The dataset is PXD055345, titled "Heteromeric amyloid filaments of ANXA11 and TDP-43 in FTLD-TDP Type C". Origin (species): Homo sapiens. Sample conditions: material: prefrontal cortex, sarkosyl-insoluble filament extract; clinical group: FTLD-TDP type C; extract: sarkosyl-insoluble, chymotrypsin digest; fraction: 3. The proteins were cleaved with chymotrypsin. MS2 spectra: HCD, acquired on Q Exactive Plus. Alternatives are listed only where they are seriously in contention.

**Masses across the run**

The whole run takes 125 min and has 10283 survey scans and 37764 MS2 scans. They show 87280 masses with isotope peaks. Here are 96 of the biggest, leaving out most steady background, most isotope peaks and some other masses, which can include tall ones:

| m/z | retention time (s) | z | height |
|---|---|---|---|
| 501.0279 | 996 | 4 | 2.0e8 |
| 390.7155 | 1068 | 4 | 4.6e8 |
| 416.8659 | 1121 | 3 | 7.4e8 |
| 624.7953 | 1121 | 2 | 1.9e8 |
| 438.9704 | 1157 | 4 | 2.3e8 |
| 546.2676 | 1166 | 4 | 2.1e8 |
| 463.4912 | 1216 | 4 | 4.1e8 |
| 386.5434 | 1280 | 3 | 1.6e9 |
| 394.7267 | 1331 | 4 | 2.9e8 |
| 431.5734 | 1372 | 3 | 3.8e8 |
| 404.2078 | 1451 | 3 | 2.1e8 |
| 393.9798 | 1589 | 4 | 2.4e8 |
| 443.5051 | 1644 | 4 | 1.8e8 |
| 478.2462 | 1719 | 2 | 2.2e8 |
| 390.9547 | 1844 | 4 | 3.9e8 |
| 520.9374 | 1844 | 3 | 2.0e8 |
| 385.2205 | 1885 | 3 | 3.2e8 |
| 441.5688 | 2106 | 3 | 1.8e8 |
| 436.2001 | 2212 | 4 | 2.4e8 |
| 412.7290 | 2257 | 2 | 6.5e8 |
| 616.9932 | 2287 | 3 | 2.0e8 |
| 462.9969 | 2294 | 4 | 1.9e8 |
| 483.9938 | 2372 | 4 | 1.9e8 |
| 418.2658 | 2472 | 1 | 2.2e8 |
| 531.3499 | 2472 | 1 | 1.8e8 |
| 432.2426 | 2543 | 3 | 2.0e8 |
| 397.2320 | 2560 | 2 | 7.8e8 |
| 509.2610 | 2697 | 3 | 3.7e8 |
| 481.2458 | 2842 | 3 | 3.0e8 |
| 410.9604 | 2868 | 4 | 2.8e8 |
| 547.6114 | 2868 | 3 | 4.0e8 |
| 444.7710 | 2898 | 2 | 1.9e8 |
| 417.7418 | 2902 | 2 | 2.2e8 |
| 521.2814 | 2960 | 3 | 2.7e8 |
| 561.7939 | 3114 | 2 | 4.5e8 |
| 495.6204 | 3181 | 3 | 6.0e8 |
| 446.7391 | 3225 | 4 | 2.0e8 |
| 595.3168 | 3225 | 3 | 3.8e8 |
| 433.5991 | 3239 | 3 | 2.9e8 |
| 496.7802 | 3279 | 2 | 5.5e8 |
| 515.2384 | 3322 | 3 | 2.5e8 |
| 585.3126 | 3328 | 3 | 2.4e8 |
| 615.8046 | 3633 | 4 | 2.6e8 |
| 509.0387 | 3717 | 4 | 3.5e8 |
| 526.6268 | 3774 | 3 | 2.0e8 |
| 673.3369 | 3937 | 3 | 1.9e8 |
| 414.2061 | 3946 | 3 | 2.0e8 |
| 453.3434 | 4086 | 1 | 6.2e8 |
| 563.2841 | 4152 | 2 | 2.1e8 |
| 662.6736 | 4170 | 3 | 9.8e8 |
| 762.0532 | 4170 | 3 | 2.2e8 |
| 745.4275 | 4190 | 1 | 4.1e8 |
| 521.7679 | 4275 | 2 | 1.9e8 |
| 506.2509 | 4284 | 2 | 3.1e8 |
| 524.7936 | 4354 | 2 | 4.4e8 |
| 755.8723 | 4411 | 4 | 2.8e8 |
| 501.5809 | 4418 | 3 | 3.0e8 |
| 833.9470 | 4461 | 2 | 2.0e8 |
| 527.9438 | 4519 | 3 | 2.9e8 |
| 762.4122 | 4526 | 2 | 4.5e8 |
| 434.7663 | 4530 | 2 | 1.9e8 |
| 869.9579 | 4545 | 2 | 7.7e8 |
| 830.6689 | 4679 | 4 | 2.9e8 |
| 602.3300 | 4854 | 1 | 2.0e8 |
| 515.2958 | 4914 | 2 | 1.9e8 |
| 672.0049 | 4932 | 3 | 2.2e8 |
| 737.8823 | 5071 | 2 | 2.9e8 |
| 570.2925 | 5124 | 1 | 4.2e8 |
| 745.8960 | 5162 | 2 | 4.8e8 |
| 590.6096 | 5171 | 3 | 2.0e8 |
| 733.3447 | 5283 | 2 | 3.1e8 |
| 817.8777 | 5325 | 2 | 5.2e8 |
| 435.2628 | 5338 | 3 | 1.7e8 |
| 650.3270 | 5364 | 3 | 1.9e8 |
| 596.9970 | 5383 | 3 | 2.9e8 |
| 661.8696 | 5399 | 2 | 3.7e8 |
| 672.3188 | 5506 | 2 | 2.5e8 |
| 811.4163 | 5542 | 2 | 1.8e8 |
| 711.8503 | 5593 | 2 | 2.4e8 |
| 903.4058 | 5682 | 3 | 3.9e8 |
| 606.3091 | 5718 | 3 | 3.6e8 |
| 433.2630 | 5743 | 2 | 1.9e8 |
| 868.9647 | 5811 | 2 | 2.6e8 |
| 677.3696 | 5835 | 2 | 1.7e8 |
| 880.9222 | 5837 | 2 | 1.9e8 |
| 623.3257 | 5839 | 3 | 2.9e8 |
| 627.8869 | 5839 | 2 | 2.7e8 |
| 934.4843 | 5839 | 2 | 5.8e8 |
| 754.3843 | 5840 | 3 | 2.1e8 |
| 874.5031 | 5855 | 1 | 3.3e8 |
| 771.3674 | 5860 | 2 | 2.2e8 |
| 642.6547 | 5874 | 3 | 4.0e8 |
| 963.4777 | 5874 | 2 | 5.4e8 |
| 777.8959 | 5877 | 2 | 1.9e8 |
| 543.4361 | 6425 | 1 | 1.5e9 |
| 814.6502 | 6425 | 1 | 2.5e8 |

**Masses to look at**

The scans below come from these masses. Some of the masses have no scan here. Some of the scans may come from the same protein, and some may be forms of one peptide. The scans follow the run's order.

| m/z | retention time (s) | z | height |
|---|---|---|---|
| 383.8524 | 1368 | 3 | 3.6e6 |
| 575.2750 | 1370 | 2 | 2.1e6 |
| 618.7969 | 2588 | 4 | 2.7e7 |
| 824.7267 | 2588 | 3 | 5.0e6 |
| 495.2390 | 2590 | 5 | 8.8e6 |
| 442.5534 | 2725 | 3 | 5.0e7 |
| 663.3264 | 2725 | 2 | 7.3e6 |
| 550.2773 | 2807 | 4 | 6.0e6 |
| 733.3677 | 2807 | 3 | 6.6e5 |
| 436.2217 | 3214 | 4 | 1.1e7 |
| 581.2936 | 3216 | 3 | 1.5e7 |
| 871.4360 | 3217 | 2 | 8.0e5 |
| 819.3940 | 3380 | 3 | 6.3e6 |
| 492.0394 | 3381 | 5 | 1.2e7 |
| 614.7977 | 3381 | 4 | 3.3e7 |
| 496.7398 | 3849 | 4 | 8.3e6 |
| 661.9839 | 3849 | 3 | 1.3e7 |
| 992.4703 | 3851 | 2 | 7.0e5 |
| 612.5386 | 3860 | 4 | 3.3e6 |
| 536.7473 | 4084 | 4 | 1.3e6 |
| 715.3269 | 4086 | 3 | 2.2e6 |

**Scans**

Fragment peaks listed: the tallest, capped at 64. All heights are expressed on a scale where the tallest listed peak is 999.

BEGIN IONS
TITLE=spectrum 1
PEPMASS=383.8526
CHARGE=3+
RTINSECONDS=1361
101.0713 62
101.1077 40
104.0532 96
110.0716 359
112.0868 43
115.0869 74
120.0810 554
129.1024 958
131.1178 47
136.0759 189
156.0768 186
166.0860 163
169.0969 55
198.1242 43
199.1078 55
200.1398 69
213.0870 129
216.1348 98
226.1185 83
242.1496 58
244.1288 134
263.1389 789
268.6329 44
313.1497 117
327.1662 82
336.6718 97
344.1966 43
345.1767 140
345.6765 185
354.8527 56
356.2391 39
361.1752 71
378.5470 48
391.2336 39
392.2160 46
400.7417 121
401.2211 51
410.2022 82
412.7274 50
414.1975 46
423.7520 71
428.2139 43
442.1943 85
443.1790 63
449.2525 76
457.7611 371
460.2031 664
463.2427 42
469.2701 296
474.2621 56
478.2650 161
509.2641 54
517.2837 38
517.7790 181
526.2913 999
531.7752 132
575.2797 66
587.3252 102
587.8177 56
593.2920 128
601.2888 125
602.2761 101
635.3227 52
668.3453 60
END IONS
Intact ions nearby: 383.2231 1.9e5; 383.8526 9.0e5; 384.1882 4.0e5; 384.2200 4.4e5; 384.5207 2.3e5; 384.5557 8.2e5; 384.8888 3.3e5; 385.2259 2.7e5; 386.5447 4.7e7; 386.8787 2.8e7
Peptide: KDTDPDSKPF (almost certain)
Assigned peaks:
  101.1077 a1
  120.0810 immonium F
  166.0860 y1
  216.1348 a2
  226.1185 b2-H2O
  244.1288 b2
  263.1389 y2
  327.1662 b3-H2O
  336.6718 y6-H2O++
  345.1767 b3
  345.6765 y6++
  391.2336 y3
  428.2139 internal PDSK
  442.1943 b4-H2O
  443.1790 b4-NH3
  460.2031 b4
  478.2650 y4
  575.2797 y5-H2O
  593.2920 y5

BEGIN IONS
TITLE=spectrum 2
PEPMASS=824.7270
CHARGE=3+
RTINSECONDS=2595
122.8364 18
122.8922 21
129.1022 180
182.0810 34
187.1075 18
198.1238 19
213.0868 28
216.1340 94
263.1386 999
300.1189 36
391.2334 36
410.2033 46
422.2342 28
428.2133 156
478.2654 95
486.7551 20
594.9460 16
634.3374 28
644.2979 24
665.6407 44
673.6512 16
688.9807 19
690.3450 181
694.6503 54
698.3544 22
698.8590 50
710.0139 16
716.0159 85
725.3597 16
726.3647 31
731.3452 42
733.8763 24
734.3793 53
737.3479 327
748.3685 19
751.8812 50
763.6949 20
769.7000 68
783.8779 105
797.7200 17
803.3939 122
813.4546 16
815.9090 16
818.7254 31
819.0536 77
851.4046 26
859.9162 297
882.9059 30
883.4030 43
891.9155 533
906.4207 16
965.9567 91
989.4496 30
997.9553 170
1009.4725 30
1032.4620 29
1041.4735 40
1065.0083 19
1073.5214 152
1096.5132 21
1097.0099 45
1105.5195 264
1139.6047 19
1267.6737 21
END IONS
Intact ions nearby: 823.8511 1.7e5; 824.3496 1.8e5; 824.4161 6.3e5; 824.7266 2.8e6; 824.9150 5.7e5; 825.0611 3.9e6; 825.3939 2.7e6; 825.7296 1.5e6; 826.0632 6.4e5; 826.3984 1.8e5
Compared with scan 1, the neutral mass is about 1322.62 Da heavier. The peaks in common include scan 1's y2, y3 and y4.
Peptide: RRC[Carbamidomethyl]KLEEM[Oxidation]GFKDTDPDSKPF (highly likely)
Assigned peaks:
  198.1238 internal SK-H2O
  213.0868 internal DP
  216.1340 internal SK
  263.1386 y2
  300.1189 internal PDS
  391.2334 y3
  422.2342 b6++
  428.2133 internal PDSK
  478.2654 y4
  486.7551 b7++
  690.3450 y6
  726.3647 b11++
  783.8779 b12++
  803.3939 prec-CH4SO+++
  818.7254 prec-H2O+++
  819.0536 prec-NH3+++
  882.9059 b14-H2O++
  883.4030 b14-NH3++
  891.9155 b14++
  906.4207 y8
  989.4496 b16-NH3++
  997.9553 b16++
  1032.4620 b17-H2O++
  1041.4735 b17++
  1096.5132 b18-H2O++
  1097.0099 b18-NH3++
  1105.5195 b18++

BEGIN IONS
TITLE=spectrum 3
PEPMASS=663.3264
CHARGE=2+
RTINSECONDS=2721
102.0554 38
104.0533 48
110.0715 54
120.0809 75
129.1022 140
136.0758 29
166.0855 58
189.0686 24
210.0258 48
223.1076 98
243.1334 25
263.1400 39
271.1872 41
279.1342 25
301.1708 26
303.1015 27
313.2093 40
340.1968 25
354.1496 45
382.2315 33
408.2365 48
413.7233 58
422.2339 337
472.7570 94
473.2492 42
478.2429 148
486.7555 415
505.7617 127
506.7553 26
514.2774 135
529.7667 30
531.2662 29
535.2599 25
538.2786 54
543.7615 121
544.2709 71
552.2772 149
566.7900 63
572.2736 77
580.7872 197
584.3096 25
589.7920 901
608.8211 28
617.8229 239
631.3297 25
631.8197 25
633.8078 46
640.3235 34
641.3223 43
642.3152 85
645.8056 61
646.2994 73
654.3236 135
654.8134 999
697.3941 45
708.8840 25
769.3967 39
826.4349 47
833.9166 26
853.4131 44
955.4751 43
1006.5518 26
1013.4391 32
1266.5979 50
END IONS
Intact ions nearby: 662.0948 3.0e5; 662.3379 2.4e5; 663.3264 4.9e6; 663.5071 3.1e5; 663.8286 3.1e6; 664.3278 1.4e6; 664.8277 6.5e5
Peptide: RRC[Carbamidomethyl]KLEEMGF (almost certain)
Assigned peaks:
  102.0554 immonium E
  104.0533 immonium M
  120.0809 immonium F
  166.0855 y1
  189.0686 internal MG
  223.1076 y2
  243.1334 internal LE
  313.2093 b2
  354.1496 y3
  413.7233 b6-NH3++
  422.2339 b6++
  478.2429 b7-NH3++
  486.7555 b7++
  543.7615 b8-NH3++
  552.2772 b8++
  572.2736 b9-NH3++
  580.7872 b9++
  584.3096 b4-NH3
  654.3236 prec-H2O++
  654.8134 prec-NH3++
  697.3941 b5-NH3
  826.4349 b6-NH3
  853.4131 y7
  955.4751 b7-NH3
  1013.4391 y8

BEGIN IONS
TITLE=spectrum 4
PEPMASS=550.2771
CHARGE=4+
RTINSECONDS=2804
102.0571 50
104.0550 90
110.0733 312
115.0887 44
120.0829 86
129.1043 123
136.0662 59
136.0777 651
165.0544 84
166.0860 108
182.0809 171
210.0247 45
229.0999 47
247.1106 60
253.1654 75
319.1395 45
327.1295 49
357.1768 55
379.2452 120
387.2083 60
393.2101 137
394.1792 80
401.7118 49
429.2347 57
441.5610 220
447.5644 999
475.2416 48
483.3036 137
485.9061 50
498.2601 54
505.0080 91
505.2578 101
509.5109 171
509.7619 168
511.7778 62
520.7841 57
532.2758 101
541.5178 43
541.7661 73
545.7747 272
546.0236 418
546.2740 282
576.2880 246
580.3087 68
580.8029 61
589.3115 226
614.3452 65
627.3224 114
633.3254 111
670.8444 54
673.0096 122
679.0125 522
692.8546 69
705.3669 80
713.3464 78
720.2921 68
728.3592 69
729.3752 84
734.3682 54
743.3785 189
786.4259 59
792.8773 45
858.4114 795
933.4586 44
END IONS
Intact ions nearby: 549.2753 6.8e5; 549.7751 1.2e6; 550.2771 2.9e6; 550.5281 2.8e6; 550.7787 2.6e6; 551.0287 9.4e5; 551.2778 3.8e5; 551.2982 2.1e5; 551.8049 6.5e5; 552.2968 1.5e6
Peptide: IRVNMEDLREQTHTRHY (almost certain)
Assigned peaks:
  110.0733 immonium H
  136.0777 immonium Y
  182.0809 y1
  253.1654 b2-NH3
  319.1395 y2
  357.1768 y5++
  447.5644 y10+++
  475.2416 y3
  483.3036 b4
  485.9061 y11+++
  532.2758 internal HTRH
  545.7747 prec-H2O++++
  546.0236 prec-NH3++++
  546.2740 prec-NH3++++ isotope
  576.2880 y4
  614.3452 b5
  627.3224 b15+++
  670.8444 y10++
  673.0096 b16+++
  692.8546 b11++
  713.3464 y5
  728.3592 y11++
  734.3682 b12-H2O++
  743.3785 b6
  792.8773 y12++
  858.4114 b7

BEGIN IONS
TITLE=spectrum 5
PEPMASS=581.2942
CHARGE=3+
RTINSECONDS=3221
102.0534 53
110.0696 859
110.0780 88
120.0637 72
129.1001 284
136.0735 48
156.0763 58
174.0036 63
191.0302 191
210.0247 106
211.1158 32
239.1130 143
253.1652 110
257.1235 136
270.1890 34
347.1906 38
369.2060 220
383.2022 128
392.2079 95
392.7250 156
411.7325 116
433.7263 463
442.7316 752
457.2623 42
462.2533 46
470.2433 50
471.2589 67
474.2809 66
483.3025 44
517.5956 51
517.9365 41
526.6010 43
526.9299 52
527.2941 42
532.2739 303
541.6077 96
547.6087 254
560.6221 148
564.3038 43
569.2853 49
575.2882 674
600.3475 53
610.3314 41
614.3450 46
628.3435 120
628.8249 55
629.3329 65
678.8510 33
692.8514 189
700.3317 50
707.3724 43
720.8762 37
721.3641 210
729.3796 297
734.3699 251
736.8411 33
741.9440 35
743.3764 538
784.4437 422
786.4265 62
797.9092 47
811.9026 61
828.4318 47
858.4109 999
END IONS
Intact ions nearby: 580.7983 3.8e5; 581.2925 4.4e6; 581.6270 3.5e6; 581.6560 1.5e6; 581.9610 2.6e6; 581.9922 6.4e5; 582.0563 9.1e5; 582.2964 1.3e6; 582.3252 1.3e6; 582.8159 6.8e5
Compared with scan 4, this peptide measures about 456.22 Da lighter. Recurring here: that scan's b4, b5, b6, b7 and b11++. Moved by the same mass, divided by the ion's charge: scan 4's y5 to 257.1235 (y2 here), y10++ to 442.7316 (y7++ here).
Peptide: IRVNMEDLREQTHT (almost certain)
Assigned peaks:
  102.0534 y1-H2O
  110.0696 immonium H
  120.0637 y1
  239.1130 y2-H2O
  253.1652 b2-NH3
  257.1235 y2
  270.1890 b2
  433.7263 y7-H2O++
  442.7316 y7++
  483.3025 b4
  527.2941 internal LREQ
  564.3038 b9++
  575.2882 prec-H2O+++
  614.3450 b5
  628.8249 b10++
  692.8514 b11++
  734.3699 b12-H2O++
  736.8411 y12++
  743.3764 b6
  811.9026 b13++
  858.4109 b7

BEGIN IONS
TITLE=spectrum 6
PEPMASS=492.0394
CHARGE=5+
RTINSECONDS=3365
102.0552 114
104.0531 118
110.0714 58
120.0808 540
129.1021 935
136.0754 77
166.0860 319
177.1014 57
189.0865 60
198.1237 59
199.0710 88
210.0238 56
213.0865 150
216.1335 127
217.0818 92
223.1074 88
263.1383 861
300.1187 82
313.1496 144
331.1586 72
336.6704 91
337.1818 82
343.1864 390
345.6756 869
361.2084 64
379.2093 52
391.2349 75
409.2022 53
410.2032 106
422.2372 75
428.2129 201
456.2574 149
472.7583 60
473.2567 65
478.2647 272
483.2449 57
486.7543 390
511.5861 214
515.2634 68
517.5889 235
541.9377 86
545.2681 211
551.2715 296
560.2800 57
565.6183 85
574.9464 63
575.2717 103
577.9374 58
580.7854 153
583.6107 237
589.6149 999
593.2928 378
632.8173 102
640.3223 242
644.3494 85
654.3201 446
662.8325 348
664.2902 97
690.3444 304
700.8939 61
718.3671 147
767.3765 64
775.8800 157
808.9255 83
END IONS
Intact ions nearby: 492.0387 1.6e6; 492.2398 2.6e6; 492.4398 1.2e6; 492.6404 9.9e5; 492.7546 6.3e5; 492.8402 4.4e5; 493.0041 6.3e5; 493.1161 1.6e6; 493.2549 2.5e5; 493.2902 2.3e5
Relative to scan 2, the neutral mass is about 16.00 Da lighter. Recurring here: that scan's b6++, b7++, y2, y3, y4 and y6. Moved by the same mass, divided by the ion's charge: scan 2's b11++ to 718.3671, b12++ to 775.8800.
Peptide: RRC[Carbamidomethyl]KLEEMGFKDTDPDSKPF (almost certain)
Assigned peaks:
  102.0552 immonium E
  104.0531 immonium M
  120.0808 immonium F
  166.0860 y1
  189.0865 internal DT-CO
  198.1237 internal SK-H2O
  199.0710 internal DT-H2O
  213.0865 internal DP
  216.1335 internal SK
  217.0818 internal DT
  263.1383 y2
  300.1187 internal PDS
  313.1496 internal DSK-H2O
  331.1586 internal DSK
  336.6704 y6-H2O++
  345.6756 y6++
  391.2349 y3
  422.2372 b6++
  428.2129 internal PDSK
  478.2647 y4
  486.7543 b7++
  517.5889 b12+++
  551.2715 b13+++
  575.2717 y10++
  580.7854 b9++
  589.6149 b14+++
  593.2928 y5
  654.3201 b10++
  690.3444 y6
  718.3671 b11++
  775.8800 b12++

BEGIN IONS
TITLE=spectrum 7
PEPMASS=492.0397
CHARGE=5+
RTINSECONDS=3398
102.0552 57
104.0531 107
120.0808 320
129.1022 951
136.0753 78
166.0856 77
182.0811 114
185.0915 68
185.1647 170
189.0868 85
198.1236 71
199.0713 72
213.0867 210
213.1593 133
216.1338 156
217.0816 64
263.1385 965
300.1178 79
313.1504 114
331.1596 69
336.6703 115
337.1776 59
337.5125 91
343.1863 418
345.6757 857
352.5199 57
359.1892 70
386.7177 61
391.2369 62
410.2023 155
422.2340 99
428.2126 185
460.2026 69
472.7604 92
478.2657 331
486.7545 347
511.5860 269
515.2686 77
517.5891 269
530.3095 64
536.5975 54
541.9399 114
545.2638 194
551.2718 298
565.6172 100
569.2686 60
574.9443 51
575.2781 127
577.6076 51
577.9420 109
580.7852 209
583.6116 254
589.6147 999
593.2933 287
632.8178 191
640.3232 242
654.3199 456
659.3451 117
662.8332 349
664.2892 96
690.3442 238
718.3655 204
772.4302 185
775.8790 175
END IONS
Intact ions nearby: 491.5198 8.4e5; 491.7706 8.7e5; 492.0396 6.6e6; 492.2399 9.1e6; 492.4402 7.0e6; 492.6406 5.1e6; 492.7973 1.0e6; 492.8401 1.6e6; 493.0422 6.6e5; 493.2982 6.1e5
The same precursor as scan 6. Shared peaks include scan 6's y1, y2, y3, y4, y5, y6, y6++ and y10++.
Peptide: RRC[Carbamidomethyl]KLEEMGFKDTDPDSKPF (almost certain)
Assigned peaks:
  102.0552 immonium E
  104.0531 immonium M
  120.0808 immonium F
  166.0856 y1
  185.0915 internal DP-CO
  189.0868 internal DT-CO
  198.1236 internal SK-H2O
  199.0713 internal DT-H2O
  213.0867 internal DP
  216.1338 internal SK
  217.0816 internal DT
  263.1385 y2
  300.1178 internal PDS
  313.1504 internal DSK-H2O
  331.1596 internal DSK
  336.6703 y6-H2O++
  345.6757 y6++
  391.2369 y3
  422.2340 b6++
  428.2126 internal PDSK
  460.2026 internal KDTD
  478.2657 y4
  486.7545 b7++
  517.5891 b12+++
  551.2718 b13+++
  575.2781 y10++
  580.7852 b9++
  589.6147 b14+++
  593.2933 y5
  654.3199 b10++
  690.3442 y6
  718.3655 b11++
  775.8790 b12++

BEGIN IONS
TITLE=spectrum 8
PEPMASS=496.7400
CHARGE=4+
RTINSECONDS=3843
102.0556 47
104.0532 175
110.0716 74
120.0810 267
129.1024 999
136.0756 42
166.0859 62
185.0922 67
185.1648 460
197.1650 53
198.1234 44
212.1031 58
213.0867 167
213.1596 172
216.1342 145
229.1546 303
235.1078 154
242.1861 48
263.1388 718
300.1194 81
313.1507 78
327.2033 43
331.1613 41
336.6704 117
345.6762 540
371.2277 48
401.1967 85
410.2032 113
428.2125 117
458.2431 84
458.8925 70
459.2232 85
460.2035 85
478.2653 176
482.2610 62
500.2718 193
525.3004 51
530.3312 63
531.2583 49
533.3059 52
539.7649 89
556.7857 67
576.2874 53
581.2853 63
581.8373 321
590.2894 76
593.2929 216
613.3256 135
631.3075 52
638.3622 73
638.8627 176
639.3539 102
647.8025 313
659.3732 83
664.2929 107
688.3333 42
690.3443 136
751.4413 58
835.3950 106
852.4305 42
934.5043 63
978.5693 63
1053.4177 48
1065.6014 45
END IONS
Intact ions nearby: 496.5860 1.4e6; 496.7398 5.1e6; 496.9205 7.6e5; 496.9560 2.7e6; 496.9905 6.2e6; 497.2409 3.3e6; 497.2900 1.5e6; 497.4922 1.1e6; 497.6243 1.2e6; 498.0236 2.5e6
Compared with scan 6, the neutral mass is about 472.23 Da lighter. Recurring here: scan 6's y1, y2, y4, y5, y6 and y6++. Moved by the same mass, divided by the ion's charge: that scan's b12++ to 539.7649 (b9++ here).
Peptide: KLEEMGFKDTDPDSKPF (almost certain)
Assigned peaks:
  102.0556 immonium E
  104.0532 immonium M
  120.0810 immonium F
  166.0859 y1
  185.0922 internal DP-CO
  198.1234 internal SK-H2O
  213.0867 internal DP
  216.1342 internal SK
  242.1861 b2
  263.1388 y2
  300.1194 internal PDS
  313.1507 internal DSK-H2O
  331.1613 internal DSK
  336.6704 y6-H2O++
  345.6762 y6++
  371.2277 b3
  428.2125 internal PDSK
  460.2035 internal KDTD
  478.2653 y4
  500.2718 b4
  539.7649 b9++
  581.2853 b10-H2O++
  590.2894 b10++
  593.2929 y5
  631.3075 b5
  647.8025 b11++
  688.3333 b6
  690.3443 y6
  835.3950 b7

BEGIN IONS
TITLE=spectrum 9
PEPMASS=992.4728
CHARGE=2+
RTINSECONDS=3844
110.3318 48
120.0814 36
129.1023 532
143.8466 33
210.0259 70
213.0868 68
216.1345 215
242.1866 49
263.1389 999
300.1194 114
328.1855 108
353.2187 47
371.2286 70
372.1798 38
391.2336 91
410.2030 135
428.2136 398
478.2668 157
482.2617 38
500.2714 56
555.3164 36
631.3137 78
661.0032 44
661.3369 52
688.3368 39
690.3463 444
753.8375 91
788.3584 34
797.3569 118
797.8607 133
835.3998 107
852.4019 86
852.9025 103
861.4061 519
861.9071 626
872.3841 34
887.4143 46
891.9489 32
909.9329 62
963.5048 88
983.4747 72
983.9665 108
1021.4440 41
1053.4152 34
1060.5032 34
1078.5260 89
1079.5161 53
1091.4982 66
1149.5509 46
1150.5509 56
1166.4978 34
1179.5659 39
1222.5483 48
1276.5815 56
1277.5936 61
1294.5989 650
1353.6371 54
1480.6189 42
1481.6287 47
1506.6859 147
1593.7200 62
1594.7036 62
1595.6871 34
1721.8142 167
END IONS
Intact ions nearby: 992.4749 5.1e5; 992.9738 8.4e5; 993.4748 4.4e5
Same neutral mass as scan 8, in a different charge state and at about the same time. Shared peaks include that scan's b3, b4, b5, b6, b7, y2, y4 and y6.
Peptide: KLEEMGFKDTDPDSKPF (almost certain)
Assigned peaks:
  120.0814 immonium F
  213.0868 internal DP
  216.1345 internal SK
  242.1866 b2
  263.1389 y2
  300.1194 internal PDS
  353.2187 b3-H2O
  371.2286 b3
  372.1798 internal LEE
  391.2336 y3
  428.2136 internal PDSK
  478.2668 y4
  482.2617 b8++
  500.2714 b4
  631.3137 b5
  688.3368 b6
  690.3463 y6
  753.8375 b13++
  788.3584 y7-NH3
  797.3569 b14++
  797.8607 b14++ isotope
  835.3998 b7
  852.4019 b15-H2O++
  852.9025 b15-NH3++
  861.4061 b15++
  861.9071 b15++ isotope
  909.9329 b16++
  963.5048 b8
  983.4747 prec-H2O++
  983.9665 prec-NH3++
  1021.4440 y9
  1060.5032 b9-H2O
  1078.5260 b9
  1149.5509 y10
  1150.5509 y10 isotope
  1179.5659 b10
  1276.5815 b11-H2O
  1277.5936 b11-NH3
  1294.5989 b11
  1353.6371 y12
  1506.6859 b13
  1593.7200 b14
  1595.6871 y14-H2O
  1721.8142 b15

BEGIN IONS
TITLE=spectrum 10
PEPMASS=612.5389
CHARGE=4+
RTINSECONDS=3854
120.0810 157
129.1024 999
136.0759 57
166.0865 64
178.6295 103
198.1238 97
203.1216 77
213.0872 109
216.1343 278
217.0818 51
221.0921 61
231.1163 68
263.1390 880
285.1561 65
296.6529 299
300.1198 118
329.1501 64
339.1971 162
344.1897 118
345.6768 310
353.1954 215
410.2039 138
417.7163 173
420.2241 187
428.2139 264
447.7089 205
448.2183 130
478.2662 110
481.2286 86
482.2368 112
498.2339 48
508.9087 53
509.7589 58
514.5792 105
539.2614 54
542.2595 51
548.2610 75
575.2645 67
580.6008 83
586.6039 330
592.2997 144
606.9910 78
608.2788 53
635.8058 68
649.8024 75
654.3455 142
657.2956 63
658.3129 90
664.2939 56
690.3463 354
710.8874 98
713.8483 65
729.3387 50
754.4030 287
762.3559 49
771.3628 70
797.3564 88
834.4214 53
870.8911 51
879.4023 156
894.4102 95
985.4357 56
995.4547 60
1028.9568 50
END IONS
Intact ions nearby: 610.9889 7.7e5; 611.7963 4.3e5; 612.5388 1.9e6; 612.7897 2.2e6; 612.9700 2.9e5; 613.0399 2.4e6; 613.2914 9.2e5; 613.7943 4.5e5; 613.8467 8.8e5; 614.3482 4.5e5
Compared with scan 6, the neutral mass is about 9.03 Da lighter. Recurring here: scan 6's y1, y2, y4, y6 and y6++. Moved by the same mass, divided by the ion's charge: scan 6's b6++ to 417.7163, b7++ to 482.2368, b10++ to 649.8024, b11++ to 713.8483, b12++ to 771.3628.
Peptide: RRC[Trioxidation]KLEEMGFKDTDPDSKPF (more likely than not)
Assigned peaks:
  120.0810 immonium F
  166.0865 y1
  198.1238 internal SK-H2O
  213.0872 internal DP
  216.1343 internal SK
  217.0818 internal DT
  263.1390 y2
  296.6529 b4++
  300.1198 internal PDS
  344.1897 b5-H2O++
  345.6768 y6++
  353.1954 b5++
  417.7163 b6++
  428.2139 internal PDSK
  448.2183 internal GFKD
  478.2662 y4
  482.2368 b7++
  514.5792 b12+++
  548.2610 b13+++
  586.6039 b14+++
  592.2997 b4
  608.2788 prec-NH3++++
  649.8024 b10++
  657.2956 b16+++
  690.3463 y6
  713.8483 b11++
  762.3559 b12-H2O++
  771.3628 b12++
  834.4214 b6
  870.8911 b14-NH3++
  879.4023 b14++
  985.4357 b16++
  1028.9568 b17++

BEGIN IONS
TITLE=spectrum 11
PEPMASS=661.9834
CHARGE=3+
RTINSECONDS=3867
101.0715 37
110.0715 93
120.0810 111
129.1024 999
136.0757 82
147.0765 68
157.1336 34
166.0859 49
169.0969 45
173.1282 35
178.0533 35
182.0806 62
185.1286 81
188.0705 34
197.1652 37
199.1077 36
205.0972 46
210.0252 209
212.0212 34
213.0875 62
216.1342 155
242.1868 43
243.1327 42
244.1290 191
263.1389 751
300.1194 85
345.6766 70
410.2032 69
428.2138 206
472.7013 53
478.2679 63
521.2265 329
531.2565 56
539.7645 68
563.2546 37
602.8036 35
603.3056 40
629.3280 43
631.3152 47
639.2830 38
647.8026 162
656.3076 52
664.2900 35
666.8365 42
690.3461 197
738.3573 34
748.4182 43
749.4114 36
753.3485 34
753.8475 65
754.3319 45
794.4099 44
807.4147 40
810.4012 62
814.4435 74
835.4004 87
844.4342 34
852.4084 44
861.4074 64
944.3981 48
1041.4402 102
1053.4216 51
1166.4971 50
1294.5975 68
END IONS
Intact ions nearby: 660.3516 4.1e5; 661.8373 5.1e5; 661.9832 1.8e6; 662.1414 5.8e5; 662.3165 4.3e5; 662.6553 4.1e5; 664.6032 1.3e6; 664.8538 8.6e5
The same neutral mass as scan 8, in a different charge state and at about the same time. The peaks in common include scan 8's b7, b9++, b11++, y1, y2, y4, y6 and y6++.
Peptide: KLEEMGFKDTDPDSKPF (almost certain)
Assigned peaks:
  120.0810 immonium F
  166.0859 y1
  242.1868 b2
  263.1389 y2
  300.1194 internal PDS
  345.6766 y6++
  428.2138 internal PDSK
  478.2679 y4
  531.2565 b9-NH3++
  539.7645 b9++
  631.3152 b5
  639.2830 b11-NH3++
  647.8026 b11++
  656.3076 prec-NH3+++
  690.3461 y6
  753.8475 b13++
  835.4004 b7
  852.4084 b15-H2O++
  861.4074 b15++
  1294.5975 b11

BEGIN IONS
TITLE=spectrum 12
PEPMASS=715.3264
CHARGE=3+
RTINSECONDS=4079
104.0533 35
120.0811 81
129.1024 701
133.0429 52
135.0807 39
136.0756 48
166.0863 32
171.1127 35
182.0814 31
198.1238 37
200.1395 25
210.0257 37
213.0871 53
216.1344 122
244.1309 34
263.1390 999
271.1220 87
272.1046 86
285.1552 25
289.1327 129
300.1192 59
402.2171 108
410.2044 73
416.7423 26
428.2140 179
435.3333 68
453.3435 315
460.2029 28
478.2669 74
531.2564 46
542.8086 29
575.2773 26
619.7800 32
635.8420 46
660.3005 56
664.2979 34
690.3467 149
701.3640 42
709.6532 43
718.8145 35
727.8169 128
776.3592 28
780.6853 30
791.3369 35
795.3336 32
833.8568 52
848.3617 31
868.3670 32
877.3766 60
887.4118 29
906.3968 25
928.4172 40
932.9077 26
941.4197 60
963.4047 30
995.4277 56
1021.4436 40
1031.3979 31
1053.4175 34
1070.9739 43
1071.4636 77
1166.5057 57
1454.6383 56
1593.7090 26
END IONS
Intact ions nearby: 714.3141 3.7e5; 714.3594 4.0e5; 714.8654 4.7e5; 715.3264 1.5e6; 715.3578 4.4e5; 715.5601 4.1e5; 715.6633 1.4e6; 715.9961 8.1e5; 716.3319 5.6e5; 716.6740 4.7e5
Against scan 9, the neutral mass is about 160.03 Da heavier. Shared peaks include scan 9's y2, y4, y6 and y9. Shifted by that mass: that scan's b2 to 402.2171 (b3 here), b3 to 531.2564 (b4 here), b4 to 660.3005 (b5 here), b5 to 791.3369 (b6 here), b6 to 848.3617 (b7 here).
Peptide: C[Carbamidomethyl]KLEEMGFKDTDPDSKPF (almost certain)
Assigned peaks:
  104.0533 immonium M
  120.0811 immonium F
  133.0429 a1
  166.0863 y1
  198.1238 internal SK-H2O
  213.0871 internal DP
  216.1344 internal SK
  244.1309 internal KD
  263.1390 y2
  271.1220 b2-H2O
  272.1046 b2-NH3
  289.1327 b2
  300.1192 internal PDS
  402.2171 b3
  428.2140 internal PDSK
  460.2029 internal KDTD
  478.2669 y4
  531.2564 b4
  575.2773 y10++
  619.7800 b10++
  660.3005 b5
  690.3467 y6
  709.6532 prec-NH3+++
  718.8145 b12-H2O++
  727.8169 b12++
  791.3369 b6
  833.8568 b14++
  848.3617 b7
  868.3670 b15-H2O++
  877.3766 b15++
  928.4172 y16++
  932.9077 b16-NH3++
  941.4197 b16++
  995.4277 b8
  1021.4436 y9
  1454.6383 b12

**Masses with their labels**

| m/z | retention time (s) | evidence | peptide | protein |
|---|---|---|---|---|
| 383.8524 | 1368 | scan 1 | KDTDPDSKPF | SEPTIN11 (or a close relative) |
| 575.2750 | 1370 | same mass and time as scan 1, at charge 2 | KDTDPDSKPF | SEPTIN11 (or a close relative) |
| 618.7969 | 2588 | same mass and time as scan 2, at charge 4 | RRC[Carbamidomethyl]KLEEM[Oxidation]GFKDTDPDSKPF | SEPTIN11 (or a close relative) |
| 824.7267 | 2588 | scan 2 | RRC[Carbamidomethyl]KLEEM[Oxidation]GFKDTDPDSKPF | SEPTIN11 (or a close relative) |
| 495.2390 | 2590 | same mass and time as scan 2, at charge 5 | RRC[Carbamidomethyl]KLEEM[Oxidation]GFKDTDPDSKPF | SEPTIN11 (or a close relative) |
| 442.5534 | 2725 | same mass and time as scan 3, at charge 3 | RRC[Carbamidomethyl]KLEEMGF | SEPTIN11 (or a close relative) |
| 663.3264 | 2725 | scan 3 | RRC[Carbamidomethyl]KLEEMGF | SEPTIN11 (or a close relative) |
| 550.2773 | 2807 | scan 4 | IRVNMEDLREQTHTRHY | SEPTIN11 (or a close relative) |
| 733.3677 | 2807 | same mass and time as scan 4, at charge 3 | IRVNMEDLREQTHTRHY | SEPTIN11 (or a close relative) |
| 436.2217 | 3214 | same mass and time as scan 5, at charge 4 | IRVNMEDLREQTHT | SEPTIN11 (or a close relative) |
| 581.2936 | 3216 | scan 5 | IRVNMEDLREQTHT | SEPTIN11 (or a close relative) |
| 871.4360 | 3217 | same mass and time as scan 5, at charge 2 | IRVNMEDLREQTHT | SEPTIN11 (or a close relative) |
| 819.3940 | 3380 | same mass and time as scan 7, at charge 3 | RRC[Carbamidomethyl]KLEEMGFKDTDPDSKPF | SEPTIN11 (or a close relative) |
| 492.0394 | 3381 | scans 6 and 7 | RRC[Carbamidomethyl]KLEEMGFKDTDPDSKPF | SEPTIN11 (or a close relative) |
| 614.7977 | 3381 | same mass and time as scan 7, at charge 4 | RRC[Carbamidomethyl]KLEEMGFKDTDPDSKPF | SEPTIN11 (or a close relative) |
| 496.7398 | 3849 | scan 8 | KLEEMGFKDTDPDSKPF | SEPTIN11 (or a close relative) |
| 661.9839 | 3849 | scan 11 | KLEEMGFKDTDPDSKPF | SEPTIN11 (or a close relative) |
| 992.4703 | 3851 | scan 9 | KLEEMGFKDTDPDSKPF | SEPTIN11 (or a close relative) |
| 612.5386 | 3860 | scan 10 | RRC[Trioxidation]KLEEMGFKDTDPDSKPF (uncertain) | SEPTIN11 (or a close relative), if the peptide is right |
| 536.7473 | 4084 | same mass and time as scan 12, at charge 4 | C[Carbamidomethyl]KLEEMGFKDTDPDSKPF | SEPTIN11 (or a close relative) |
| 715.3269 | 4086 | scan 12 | C[Carbamidomethyl]KLEEMGFKDTDPDSKPF | SEPTIN11 (or a close relative) |

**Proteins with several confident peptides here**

- Scans 1, 2, 3, 4, 5, 6, 7, 8, 9, 11 and 12: 7 peptides of Septin-11 (SEPTIN11, Q9NVA2). These scans cover residues 278-294 and 298-317 of its 429 residues. Each could also come from a close relative. Scan 10 may belong here too.